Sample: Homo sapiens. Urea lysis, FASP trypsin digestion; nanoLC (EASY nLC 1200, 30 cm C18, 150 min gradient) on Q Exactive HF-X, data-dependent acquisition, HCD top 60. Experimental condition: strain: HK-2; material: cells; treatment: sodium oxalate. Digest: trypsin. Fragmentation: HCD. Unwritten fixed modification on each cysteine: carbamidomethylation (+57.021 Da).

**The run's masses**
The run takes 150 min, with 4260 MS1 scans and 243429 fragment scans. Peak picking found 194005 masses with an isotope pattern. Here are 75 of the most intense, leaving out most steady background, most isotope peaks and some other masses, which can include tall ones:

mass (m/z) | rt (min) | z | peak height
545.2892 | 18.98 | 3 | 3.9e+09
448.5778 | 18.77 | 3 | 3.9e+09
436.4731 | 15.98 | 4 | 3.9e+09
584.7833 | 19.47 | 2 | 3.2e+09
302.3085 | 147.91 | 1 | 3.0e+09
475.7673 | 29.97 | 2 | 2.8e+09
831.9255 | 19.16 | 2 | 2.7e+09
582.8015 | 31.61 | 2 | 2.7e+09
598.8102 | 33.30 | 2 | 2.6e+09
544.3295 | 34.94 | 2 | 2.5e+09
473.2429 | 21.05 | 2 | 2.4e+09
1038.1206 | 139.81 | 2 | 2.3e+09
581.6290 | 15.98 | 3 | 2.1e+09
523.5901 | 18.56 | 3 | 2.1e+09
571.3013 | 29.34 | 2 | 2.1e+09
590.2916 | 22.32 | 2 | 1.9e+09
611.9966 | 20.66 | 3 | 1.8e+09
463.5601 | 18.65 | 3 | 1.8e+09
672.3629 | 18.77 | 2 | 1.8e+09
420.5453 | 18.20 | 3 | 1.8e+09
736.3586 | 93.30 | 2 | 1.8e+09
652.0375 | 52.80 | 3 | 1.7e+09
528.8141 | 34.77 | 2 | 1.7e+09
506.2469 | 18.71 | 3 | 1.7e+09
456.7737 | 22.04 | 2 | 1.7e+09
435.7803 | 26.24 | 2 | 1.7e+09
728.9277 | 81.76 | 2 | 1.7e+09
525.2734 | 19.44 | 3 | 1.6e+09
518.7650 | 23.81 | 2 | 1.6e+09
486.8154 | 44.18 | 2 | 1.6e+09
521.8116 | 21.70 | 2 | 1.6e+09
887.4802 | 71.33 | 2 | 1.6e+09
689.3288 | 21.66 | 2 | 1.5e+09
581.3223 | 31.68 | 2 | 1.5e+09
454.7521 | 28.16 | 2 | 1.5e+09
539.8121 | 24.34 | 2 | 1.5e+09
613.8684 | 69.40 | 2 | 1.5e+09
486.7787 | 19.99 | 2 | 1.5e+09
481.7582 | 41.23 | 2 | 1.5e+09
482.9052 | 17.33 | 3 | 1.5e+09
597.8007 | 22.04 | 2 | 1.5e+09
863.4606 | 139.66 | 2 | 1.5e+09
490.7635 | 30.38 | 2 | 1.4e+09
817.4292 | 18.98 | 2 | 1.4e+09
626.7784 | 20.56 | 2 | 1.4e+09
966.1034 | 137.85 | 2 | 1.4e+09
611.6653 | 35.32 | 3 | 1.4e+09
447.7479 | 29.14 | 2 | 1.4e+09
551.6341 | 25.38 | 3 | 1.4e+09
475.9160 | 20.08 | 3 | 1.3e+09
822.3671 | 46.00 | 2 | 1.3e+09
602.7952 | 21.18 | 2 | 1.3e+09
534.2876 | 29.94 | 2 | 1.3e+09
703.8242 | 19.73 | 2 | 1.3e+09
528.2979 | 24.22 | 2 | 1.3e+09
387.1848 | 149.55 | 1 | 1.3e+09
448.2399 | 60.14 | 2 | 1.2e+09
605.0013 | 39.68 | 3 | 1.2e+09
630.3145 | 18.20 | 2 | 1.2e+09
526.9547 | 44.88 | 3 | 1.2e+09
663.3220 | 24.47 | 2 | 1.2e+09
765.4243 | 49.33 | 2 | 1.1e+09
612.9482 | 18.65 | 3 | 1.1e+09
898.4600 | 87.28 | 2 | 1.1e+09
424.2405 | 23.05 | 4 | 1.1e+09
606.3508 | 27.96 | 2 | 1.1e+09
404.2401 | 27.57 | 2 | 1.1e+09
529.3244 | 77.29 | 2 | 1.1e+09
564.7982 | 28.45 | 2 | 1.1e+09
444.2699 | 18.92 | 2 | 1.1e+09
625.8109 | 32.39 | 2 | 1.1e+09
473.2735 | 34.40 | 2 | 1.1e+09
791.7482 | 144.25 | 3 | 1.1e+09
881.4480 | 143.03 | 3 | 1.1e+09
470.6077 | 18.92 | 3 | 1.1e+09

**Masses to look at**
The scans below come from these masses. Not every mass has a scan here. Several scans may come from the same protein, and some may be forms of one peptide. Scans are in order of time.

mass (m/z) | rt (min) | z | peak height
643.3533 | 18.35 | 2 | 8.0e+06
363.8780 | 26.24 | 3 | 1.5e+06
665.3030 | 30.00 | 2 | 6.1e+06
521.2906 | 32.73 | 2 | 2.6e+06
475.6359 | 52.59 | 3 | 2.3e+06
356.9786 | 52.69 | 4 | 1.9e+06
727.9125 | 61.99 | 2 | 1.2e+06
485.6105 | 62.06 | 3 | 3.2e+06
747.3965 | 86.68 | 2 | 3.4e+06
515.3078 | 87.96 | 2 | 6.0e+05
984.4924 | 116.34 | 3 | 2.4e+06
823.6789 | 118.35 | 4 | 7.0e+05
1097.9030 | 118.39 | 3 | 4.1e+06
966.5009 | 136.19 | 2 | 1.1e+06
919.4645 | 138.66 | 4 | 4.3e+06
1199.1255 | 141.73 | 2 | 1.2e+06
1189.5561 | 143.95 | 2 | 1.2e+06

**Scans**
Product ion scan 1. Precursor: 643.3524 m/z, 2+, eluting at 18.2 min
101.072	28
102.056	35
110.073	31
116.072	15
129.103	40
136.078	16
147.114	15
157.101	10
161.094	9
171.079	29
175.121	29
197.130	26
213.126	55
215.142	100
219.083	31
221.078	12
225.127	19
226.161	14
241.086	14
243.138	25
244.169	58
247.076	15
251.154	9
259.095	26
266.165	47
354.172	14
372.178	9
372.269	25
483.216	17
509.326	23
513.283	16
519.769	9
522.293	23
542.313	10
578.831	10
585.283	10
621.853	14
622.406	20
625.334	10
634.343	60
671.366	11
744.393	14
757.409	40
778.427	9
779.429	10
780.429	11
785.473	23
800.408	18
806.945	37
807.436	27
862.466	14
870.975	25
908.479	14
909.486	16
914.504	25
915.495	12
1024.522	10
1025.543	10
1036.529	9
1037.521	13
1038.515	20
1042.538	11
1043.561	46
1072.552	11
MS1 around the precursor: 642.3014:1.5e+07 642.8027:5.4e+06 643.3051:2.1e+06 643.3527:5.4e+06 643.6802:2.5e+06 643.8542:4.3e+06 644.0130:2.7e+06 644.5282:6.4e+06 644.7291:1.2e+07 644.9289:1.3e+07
Fragment annotation:
y1	147.114
y2	244.169
y3	372.269
y4	509.326
y5	622.406
y6	785.473
y7	914.504
y8	1043.561
y8++	522.293
y9++	578.831
b2	243.138
b3	372.178
b8	1042.538
y1-H2O	129.103
y8-H2O	1025.543
y8-H2O++	513.283
b2-H2O	225.127
b3-H2O	354.172
b4-H2O	483.216
b8-H2O	1024.522
a1	102.056
a2	215.142
precursor-H2O++	634.343
int(EE-H2O)	241.086
int(IH)	251.154
int(EE)	259.095
int(HK)	266.165
int(YIHK)	542.313
H immonium	110.073
Y immonium	136.078
Putative peptide: EIEEYIHKPK
Probability: 0.99
Source protein: Exosome RNA helicase MTR4 (MTREX, P42285)

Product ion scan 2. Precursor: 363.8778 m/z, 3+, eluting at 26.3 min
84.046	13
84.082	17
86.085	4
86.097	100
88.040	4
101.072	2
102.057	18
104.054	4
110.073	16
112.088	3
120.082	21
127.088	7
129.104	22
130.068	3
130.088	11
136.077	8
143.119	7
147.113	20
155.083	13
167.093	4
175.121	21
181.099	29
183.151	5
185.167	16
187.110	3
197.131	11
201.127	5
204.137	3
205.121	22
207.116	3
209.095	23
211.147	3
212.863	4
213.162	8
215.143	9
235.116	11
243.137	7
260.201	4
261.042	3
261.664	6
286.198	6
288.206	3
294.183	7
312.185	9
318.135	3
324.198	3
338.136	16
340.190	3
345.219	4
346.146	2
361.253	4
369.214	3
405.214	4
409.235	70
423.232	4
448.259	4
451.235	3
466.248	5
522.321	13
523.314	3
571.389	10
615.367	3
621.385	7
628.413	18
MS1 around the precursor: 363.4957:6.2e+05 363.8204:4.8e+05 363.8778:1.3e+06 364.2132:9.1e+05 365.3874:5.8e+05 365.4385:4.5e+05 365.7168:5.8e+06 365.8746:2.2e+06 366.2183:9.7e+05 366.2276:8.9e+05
Fragment annotation:
y1	175.121
y2	312.185
y3	409.235
y3++	205.121
y4	522.321
y4++	261.664
y5	621.385
b2-H2O	209.095
b3-H2O	338.136
a1	102.057
int(IP-CO)	183.151
int(LV-CO)	185.167
int(IP)	211.147
int(LV)	213.162
int(EL-CO)	215.143
int(EL)	243.137
int(PEL)	340.190
E-H2O immonium	84.046
L/I immonium	86.097
H immonium	110.073
R-NH3 immonium	112.088
Putative peptide: EPELVIPHR
Probability: 0.95
Source protein: Sphingomyelin phosphodiesterase 4 (SMPD4, Q9NXE4)

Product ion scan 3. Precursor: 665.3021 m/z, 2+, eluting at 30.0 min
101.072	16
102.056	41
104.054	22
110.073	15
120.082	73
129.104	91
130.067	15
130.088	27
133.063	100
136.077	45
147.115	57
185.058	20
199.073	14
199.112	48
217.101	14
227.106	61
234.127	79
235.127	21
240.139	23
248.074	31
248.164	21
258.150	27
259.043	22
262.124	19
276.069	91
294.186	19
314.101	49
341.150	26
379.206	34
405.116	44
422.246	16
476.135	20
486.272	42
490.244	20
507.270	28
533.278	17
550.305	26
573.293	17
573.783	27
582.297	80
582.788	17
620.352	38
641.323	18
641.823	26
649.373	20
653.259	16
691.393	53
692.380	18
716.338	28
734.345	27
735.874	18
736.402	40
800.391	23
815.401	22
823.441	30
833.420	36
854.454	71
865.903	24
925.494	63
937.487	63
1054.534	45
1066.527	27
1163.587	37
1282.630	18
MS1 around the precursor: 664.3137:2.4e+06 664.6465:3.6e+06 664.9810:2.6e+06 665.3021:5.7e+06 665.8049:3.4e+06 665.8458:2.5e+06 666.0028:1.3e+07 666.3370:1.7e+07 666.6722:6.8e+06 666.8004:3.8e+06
Fragment annotation:
y1	147.115
y2	248.164
y3	379.206
y4	507.270
y5	620.352
y6	691.393
y7	854.454
y8	925.494
y9	1054.534
b2	276.069
b3	405.116
y1-H2O	129.104
y1-NH3	130.088
y4-NH3	490.244
a2	248.074
Q immonium	101.072
E immonium	102.056
M immonium	104.054
Y immonium	136.077
Putative peptide: DCEAYALQMTK
Probability: 0.99
Source protein: Exosome RNA helicase MTR4 (MTREX, P42285)
Likely co-fragmented peptide: EKEEFAVPENSSVQQFK, 3+, precursor 666.00. Ions: b2 258.150, y2 294.186, y3 422.246, y4 550.305, y5 649.373, b6 734.345, y7 823.441, b7 833.420, y8 937.487, y9 1066.527, y10 1163.587

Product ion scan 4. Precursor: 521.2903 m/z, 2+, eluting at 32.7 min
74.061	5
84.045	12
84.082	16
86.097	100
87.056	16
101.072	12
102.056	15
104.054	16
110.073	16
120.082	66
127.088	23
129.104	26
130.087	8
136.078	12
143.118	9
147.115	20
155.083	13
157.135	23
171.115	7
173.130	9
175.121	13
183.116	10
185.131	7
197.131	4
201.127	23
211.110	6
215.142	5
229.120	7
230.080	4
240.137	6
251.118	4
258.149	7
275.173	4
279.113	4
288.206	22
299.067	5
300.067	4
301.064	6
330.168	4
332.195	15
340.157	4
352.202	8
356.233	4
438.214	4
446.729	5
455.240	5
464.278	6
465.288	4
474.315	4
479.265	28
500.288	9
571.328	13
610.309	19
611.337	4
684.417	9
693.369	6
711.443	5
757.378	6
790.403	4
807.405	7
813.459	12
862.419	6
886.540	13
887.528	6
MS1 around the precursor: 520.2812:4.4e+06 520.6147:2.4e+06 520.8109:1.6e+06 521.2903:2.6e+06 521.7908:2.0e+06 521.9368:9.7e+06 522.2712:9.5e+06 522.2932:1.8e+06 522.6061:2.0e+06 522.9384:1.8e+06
Fragment annotation:
y1	175.121
y2	288.206
y4	500.288
y5	571.328
y6	684.417
y7	813.459
b2	229.120
b2-H2O	211.110
b3-H2O	340.157
a1	102.056
a2	201.127
a3	330.168
E-H2O immonium	84.045
L/I immonium	86.097
Putative peptide: EVEIAPDIR
Probability: 0.90
Source protein: Protein RRP5 homolog (PDCD11, Q14690)

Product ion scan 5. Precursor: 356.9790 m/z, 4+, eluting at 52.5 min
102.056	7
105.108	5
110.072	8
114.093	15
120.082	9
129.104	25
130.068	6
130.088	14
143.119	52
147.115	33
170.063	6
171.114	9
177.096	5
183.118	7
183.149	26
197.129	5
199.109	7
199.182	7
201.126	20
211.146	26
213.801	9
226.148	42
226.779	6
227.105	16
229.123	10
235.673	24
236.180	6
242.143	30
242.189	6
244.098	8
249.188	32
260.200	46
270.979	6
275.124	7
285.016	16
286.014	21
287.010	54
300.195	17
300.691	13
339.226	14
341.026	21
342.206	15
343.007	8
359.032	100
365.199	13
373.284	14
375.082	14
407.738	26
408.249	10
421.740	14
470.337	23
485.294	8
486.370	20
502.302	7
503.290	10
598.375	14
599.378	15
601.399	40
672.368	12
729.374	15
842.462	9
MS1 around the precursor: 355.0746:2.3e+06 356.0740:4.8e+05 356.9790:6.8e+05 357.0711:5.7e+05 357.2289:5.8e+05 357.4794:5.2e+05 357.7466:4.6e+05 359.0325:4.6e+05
Fragment annotation:
y1	147.115
y2	260.200
y3	373.284
y4	470.337
y4++	235.673
y11++	599.378
y11++++	300.195
b2	171.114
b7	672.368
b8	729.374
b8++	365.199
b9	842.462
b9++	421.740
y1-H2O	129.104
y1-NH3	130.088
y2-H2O	242.189
a2	143.119
H immonium	110.072
Putative peptide: GIGIHHGGLLPILK
Probability: 0.99
Source protein: Exosome RNA helicase MTR4 (MTREX, P42285)

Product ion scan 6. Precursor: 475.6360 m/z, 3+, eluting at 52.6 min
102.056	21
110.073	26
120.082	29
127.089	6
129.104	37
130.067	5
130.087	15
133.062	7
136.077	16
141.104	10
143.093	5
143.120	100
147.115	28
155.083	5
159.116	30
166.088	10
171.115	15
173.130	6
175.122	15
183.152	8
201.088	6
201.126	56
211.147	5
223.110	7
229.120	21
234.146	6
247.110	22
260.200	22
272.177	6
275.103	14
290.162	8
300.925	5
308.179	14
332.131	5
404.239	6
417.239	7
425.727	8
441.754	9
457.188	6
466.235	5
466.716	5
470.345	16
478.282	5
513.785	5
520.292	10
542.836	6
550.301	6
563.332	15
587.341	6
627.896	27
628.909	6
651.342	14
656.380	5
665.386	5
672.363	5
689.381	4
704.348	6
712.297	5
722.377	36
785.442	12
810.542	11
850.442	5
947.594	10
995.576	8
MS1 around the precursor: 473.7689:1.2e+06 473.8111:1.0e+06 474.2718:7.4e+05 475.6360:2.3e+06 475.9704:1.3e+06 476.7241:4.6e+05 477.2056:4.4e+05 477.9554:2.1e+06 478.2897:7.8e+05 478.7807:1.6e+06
Same neutral mass as scan 5, in a different charge state and at about the same time. Shared peaks include scan 5's b2, b7, y1, y2 and y4.
Fragment annotation:
y1	147.115
y2	260.200
y4	470.345
y8	810.542
y9	947.594
y10++	542.836
y12++	627.896
b2	171.115
b5	478.282
b6++	308.179
b7	672.363
y1-H2O	129.104
y1-NH3	130.087
a2	143.120
H immonium	110.073
Putative peptide: GIGIHHGGLLPILK
Probability: 0.99
Source protein: Exosome RNA helicase MTR4 (MTREX, P42285)

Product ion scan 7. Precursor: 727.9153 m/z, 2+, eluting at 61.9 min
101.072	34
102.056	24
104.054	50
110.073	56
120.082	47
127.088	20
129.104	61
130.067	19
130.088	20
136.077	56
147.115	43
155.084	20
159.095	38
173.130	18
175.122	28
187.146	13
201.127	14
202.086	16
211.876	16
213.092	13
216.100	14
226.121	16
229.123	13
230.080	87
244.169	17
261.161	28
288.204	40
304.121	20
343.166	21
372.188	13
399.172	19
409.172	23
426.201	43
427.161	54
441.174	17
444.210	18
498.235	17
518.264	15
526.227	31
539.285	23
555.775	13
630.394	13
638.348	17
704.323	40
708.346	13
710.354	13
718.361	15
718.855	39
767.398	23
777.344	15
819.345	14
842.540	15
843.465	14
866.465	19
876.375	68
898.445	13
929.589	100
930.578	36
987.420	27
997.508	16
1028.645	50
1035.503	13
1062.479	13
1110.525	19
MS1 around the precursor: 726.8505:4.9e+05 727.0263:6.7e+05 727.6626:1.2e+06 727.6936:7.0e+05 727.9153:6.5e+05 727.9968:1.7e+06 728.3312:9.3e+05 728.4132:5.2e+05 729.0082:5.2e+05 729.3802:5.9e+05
Fragment annotation:
y1	175.122
y2	288.204
y5	630.394
y7	842.540
y8	929.589
y9	1028.645
b4	427.161
b5	526.227
a5	498.235
Q immonium	101.072
H immonium	110.073
Putative peptide: DSSHVSLVQLTLR
Probability: 0.99
Source protein: Proliferating cell nuclear antigen (PCNA, P12004)

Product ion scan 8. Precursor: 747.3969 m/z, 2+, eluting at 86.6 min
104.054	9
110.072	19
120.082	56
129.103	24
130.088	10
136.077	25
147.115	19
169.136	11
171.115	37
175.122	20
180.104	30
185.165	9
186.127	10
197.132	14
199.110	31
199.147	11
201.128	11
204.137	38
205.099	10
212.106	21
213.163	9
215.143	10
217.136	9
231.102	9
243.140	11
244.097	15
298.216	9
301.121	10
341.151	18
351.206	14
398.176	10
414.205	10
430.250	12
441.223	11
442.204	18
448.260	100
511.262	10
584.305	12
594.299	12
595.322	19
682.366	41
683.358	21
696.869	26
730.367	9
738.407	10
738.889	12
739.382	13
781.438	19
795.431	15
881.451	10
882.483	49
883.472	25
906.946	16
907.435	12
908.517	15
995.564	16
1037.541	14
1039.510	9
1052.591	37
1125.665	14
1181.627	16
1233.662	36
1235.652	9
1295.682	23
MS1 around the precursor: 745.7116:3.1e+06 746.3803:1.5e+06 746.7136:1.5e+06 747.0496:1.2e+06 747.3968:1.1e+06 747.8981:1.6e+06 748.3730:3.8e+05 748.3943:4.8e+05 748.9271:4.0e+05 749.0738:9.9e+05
Fragment annotation:
y1	147.115
y2	204.137
y3	351.206
y4	448.260
y5	595.322
y6	682.366
y7	781.438
y8	882.483
y9	995.564
y10	1052.591
y11	1181.627
y12	1295.682
y13++	696.869
b2	199.110
b4	442.204
y1-H2O	129.103
y1-NH3	130.088
y2-H2O	186.127
y4-H2O	430.250
b6-H2O	594.299
b9-H2O	881.451
a2	171.115
a4	414.205
precursor-NH3++	738.889
int(LT-H2O)	197.132
int(TV)	201.128
int(FG)	205.099
int(PN)	212.106
int(LT)	215.143
int(NE)	244.097
int(NEG)	301.121
int(PNE)	341.151
F immonium	120.082
Putative peptide: TPNEGLTVSFPFGK
Probability: 0.99
Source protein: Protein RRP5 homolog (PDCD11, Q14690)

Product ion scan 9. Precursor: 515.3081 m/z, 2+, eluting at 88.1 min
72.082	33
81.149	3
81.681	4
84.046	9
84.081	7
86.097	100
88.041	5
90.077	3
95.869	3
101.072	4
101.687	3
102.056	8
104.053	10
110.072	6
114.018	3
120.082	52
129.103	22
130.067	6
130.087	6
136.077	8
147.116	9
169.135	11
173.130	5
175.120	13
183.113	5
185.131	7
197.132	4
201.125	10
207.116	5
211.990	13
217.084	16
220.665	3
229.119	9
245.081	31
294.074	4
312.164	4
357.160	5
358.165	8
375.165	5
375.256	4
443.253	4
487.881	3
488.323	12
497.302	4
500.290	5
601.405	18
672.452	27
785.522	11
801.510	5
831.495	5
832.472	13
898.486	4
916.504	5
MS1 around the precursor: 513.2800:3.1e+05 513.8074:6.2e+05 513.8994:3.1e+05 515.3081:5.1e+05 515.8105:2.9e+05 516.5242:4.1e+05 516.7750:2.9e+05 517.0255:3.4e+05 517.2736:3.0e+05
Fragment annotation:
y1	175.120
y4	488.323
y5	601.405
y6	672.452
y7	785.522
b2	245.081
b3	358.165
a1	88.041
a2	217.084
int(LS-CO)	173.130
int(LS-H2O)	183.113
int(LA)	185.131
int(LS)	201.125
E-H2O immonium	84.046
L/I immonium	86.097
E immonium	102.056
Putative peptide: DELALLSLR
Probability: 0.98
Source protein: Protein RRP5 homolog (PDCD11, Q14690)

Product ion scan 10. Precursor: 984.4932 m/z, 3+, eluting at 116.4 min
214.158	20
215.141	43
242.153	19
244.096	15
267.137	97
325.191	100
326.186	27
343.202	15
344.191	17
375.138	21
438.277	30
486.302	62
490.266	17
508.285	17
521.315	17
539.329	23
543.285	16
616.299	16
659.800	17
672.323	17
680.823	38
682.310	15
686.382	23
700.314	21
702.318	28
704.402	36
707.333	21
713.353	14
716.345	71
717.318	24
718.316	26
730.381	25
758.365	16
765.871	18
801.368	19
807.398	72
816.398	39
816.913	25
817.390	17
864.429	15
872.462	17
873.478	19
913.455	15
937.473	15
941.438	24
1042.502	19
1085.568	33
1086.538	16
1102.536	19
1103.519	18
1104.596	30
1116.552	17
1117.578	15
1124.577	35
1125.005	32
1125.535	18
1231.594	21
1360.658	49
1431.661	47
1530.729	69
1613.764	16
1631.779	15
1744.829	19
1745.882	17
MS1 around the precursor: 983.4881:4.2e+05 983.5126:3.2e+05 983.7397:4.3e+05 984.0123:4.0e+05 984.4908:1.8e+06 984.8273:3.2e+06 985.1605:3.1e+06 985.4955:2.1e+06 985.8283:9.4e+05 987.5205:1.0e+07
Fragment annotation:
y2	267.137
y4	508.285
y6	704.402
b7	730.381
b10	1102.536
b11	1231.594
b11++	616.299
b12	1360.658
b12++	680.823
b13	1431.661
b13++	716.345
b14	1530.729
b14++	765.871
b15	1631.779
b15++	816.398
b16	1744.829
b17++	937.473
y4-H2O	490.266
y6-H2O	686.382
b7-NH3	713.353
b13-H2O++	707.333
b15-H2O	1613.764
b15-H2O++	807.398
b16-NH3++	864.429
int(QL-CO)	214.158
int(TI)	215.141
int(QL)	242.153
int(NE)	244.096
int(PVQ)	325.191
int(VDK)	343.202
int(EMN)	375.138
int(PVQL)	438.277
Putative peptide: LSQTSNVDKEEEAVTIEMNEPVQLTF
Probability: 0.90
Source protein: Proliferating cell nuclear antigen (PCNA, P12004)

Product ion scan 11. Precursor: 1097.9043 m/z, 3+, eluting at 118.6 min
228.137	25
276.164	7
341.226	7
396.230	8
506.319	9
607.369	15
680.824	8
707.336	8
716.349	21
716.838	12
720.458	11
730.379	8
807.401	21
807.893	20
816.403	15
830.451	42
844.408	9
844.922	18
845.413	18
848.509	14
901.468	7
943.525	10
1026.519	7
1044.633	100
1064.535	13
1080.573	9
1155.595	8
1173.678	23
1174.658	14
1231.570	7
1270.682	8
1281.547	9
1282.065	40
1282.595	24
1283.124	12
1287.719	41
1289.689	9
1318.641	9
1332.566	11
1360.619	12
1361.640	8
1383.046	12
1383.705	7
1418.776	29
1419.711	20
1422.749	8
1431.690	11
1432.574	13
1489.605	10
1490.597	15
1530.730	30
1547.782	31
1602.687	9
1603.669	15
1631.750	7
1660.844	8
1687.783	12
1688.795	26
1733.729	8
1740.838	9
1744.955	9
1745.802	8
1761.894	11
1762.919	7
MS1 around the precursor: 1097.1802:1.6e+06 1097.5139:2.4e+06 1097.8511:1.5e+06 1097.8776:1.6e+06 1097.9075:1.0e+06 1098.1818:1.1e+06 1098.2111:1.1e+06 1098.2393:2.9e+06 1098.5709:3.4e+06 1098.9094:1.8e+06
Against scan 10, this peptide measures about 340.23 Da heavier. The peaks in common include that scan's b7, b11, b12++, b14, b15 and b15++. Moved by the same mass: that scan's y4 to 848.509 (y7 here), y6 to 1044.633 (y9 here).
Fragment annotation:
y7	848.509
y9	1044.633
y10	1173.678
y11	1287.719
y13	1547.782
y14	1660.844
y15	1761.894
y25++	1431.690
b7	730.379
b8	845.413
b11	1231.570
b12	1360.619
b12++	680.824
b14	1530.730
b15	1631.750
b15++	816.403
y11-NH3	1270.682
b13-H2O++	707.336
b15-H2O++	807.401
b15-NH3++	807.893
int(VQ)	228.137
Putative peptide: LSQTSNVDKEEEAVTIEMNEPVQLTFALR
Probability: 0.90
Source protein: Proliferating cell nuclear antigen (PCNA, P12004)

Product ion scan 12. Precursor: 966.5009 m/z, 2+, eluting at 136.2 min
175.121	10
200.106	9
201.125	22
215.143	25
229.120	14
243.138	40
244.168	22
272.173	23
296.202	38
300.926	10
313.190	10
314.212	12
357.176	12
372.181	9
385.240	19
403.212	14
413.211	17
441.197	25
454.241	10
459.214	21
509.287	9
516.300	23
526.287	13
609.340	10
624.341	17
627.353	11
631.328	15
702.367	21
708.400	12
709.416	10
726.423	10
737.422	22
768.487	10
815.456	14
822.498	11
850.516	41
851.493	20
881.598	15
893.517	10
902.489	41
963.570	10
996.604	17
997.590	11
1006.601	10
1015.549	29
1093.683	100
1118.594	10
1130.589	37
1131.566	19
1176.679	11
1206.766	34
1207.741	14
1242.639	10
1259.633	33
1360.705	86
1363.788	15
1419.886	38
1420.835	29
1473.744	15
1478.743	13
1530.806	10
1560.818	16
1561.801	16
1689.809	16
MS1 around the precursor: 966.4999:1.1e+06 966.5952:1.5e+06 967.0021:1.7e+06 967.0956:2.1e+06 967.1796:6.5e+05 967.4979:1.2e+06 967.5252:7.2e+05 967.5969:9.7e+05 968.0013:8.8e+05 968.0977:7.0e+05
Fragment annotation:
y1	175.121
y2	272.173
y3	403.212
y4	516.300
y5	631.328
y6	702.367
y7	815.456
y8	902.489
y9	1015.549
y10	1130.589
y11	1259.633
y12	1360.705
y13	1473.744
y14	1560.818
y15	1689.809
b2	243.138
b3	372.181
b4	459.214
b4-H2O	441.197
a2	215.143
int(LSL-H2O)	296.202
int(LSL)	314.212
Putative peptide: IEESITEDLSLADLMPR
Probability: 0.99
Source protein: Exosome RNA helicase MTR4 (MTREX, P42285)

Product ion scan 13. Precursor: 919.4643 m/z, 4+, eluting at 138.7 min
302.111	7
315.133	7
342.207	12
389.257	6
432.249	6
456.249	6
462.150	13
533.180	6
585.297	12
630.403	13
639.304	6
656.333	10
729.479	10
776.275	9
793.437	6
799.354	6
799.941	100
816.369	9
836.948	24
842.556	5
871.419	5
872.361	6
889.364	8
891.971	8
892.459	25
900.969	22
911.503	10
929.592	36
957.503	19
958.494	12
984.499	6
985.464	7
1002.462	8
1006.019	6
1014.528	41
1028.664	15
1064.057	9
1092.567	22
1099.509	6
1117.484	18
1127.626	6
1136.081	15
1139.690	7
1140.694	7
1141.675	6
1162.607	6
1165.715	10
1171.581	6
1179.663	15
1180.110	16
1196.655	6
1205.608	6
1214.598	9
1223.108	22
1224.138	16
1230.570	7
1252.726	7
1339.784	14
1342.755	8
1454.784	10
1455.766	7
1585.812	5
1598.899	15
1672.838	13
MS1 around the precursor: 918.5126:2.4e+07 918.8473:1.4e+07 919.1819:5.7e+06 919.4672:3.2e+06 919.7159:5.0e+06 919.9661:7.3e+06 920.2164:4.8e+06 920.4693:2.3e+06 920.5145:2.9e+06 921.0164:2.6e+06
Relative to scan 7, this peptide measures about 2220.01 Da heavier. Shared peaks include that scan's y5, y7, y8 and y9.
Fragment annotation:
y3	389.257
y5	630.403
y6	729.479
y7	842.556
y8	929.592
y9	1028.664
y10	1165.715
y11	1252.726
y12	1339.784
y13	1454.784
y14	1585.812
y14++	793.437
y15	1672.838
y15++	836.948
y16++	900.969
y17++	957.503
y18++	1014.528
y19++	1064.057
y20++	1092.567
y21++	1136.081
y23++	1223.108
b3	342.207
b4	456.249
b5	585.297
b6	656.333
b7	816.369
b8	1002.462
b9	1117.484
b10	1230.570
y16-H2O++	891.971
y16-NH3++	892.459
y18-NH3++	1006.019
y23-NH3++	1214.598
b6-NH3	639.304
int(NEA)	315.133
int(CWD)	462.150
Putative peptide: DLINEACWDISSSGVNLQSMDSSHVSLVQLTLR
Probability: 0.99
Source protein: Proliferating cell nuclear antigen (PCNA, P12004)

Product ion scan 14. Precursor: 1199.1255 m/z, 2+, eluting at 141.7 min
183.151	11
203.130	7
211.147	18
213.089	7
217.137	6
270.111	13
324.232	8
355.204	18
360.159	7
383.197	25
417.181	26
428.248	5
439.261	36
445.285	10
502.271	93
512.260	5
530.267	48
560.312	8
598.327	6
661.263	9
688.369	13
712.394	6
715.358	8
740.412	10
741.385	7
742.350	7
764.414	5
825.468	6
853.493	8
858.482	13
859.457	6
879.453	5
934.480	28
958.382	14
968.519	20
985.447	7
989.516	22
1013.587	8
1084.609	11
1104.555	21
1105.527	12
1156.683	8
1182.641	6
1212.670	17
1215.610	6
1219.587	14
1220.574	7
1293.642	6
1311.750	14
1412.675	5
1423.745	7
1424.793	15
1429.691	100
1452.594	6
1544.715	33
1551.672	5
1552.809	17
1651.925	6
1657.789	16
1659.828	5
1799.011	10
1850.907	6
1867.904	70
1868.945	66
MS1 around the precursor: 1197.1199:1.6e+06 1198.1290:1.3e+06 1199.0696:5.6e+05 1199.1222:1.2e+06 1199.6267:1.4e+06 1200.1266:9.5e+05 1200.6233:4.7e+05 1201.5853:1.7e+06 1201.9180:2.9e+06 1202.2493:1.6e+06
Fragment annotation:
y4	445.285
y5	560.312
y6	688.369
y8	858.482
y9	989.516
y10	1104.555
y11	1219.587
y13	1429.691
y13++	715.358
y14	1544.715
y15	1657.789
y17++	934.480
b3	360.159
b4	417.181
b5	530.267
b7	740.412
b8	853.493
b9	968.519
y4-NH3	428.248
y13-NH3	1412.675
y17-NH3	1850.907
b5-H2O	512.260
a2	217.137
a5	502.271
int(IP-CO)	183.151
int(IP)	211.147
int(PD)	213.089
int(PDG)	270.111
int(IPL)	324.232
int(PDGI)	383.197
int(PLLD)	439.261
Putative peptide: FPDGIPLLDPIDDMGIQDQGLK
Probability: 0.99
Source protein: Exosome RNA helicase MTR4 (MTREX, P42285)

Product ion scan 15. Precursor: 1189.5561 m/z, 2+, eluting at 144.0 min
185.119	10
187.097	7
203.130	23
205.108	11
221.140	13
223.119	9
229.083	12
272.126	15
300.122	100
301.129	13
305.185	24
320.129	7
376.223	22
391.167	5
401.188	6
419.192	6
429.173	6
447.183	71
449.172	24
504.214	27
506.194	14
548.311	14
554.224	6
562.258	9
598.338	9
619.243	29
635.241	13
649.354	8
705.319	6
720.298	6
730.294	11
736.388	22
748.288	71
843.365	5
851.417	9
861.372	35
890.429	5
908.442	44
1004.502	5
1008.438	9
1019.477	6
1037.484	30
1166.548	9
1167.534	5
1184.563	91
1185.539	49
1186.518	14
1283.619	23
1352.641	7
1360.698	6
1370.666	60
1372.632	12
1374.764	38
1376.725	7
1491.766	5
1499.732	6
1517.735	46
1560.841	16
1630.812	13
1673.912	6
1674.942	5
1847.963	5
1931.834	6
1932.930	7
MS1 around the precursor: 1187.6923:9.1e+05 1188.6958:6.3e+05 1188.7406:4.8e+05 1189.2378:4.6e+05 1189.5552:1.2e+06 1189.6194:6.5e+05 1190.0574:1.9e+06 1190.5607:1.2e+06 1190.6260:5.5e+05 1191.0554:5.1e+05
Fragment annotation:
y3	305.185
y4	376.223
y6	548.311
y7	649.354
y8	736.388
y9	851.417
y10	908.442
y11	1037.484
y12	1184.563
y13	1283.619
y14	1370.666
y15	1517.735
y16	1630.812
b2	229.083
b3	300.122
b5	504.214
b6	619.243
b7	748.288
b8	861.372
b9	1008.438
b18	1931.834
y10-H2O	890.429
y11-H2O	1019.477
y12-H2O	1166.548
y12-NH3	1167.534
y14-H2O	1352.641
y15-H2O	1499.732
b8-H2O	843.365
a3	272.126
int(FGD)	320.129
int(DAFG)	391.167
int(FGDE)	449.172
Putative peptide: (+42.01)-ADAFGDELFSVFEGDSTTAAGTK
Probability: 0.99
Source protein: Exosome RNA helicase MTR4 (MTREX, P42285)

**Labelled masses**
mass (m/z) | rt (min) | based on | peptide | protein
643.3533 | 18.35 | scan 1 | EIEEYIHKPK | MTREX
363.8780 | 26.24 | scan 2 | EPELVIPHR | SMPD4
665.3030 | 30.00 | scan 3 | DCEAYALQMTK | MTREX
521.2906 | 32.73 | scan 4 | EVEIAPDIR | PDCD11
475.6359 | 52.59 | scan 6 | GIGIHHGGLLPILK | MTREX
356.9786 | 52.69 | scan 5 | GIGIHHGGLLPILK | MTREX
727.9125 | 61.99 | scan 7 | DSSHVSLVQLTLR | PCNA
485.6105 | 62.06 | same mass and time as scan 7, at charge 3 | DSSHVSLVQLTLR | PCNA
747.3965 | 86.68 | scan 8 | TPNEGLTVSFPFGK | PDCD11
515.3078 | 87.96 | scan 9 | DELALLSLR | PDCD11
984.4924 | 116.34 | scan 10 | LSQTSNVDKEEEAVTIEMNEPVQLTF | PCNA
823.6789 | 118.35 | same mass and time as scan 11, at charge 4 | LSQTSNVDKEEEAVTIEMNEPVQLTFALR | PCNA
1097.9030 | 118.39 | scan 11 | LSQTSNVDKEEEAVTIEMNEPVQLTFALR | PCNA
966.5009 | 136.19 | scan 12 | IEESITEDLSLADLMPR | MTREX
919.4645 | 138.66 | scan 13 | DLINEACWDISSSGVNLQSMDSSHVSLVQLTLR | PCNA
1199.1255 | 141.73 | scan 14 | FPDGIPLLDPIDDMGIQDQGLK | MTREX
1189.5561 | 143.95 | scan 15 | (+42.01)-ADAFGDELFSVFEGDSTTAAGTK | MTREX

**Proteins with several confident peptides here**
- Scans 1, 3, 5, 6, 12, 14 and 15: 6 peptides of Exosome RNA helicase MTR4 (MTREX, P42285). These scans cover residues 2-24, 82-98, 398-408, 451-464, 639-648 and 770-791 of its 1042 residues.
- Scans 4, 8 and 9: 3 peptides of Protein RRP5 homolog (PDCD11, Q14690). These scans cover residues 428-436, 1167-1175 and 1241-1254 of its 1871 residues.
- Scans 7, 10, 11 and 13: 4 peptides of Proliferating cell nuclear antigen (PCNA, P12004). These scans cover residues 21-53 and 182-210 of its 261 residues.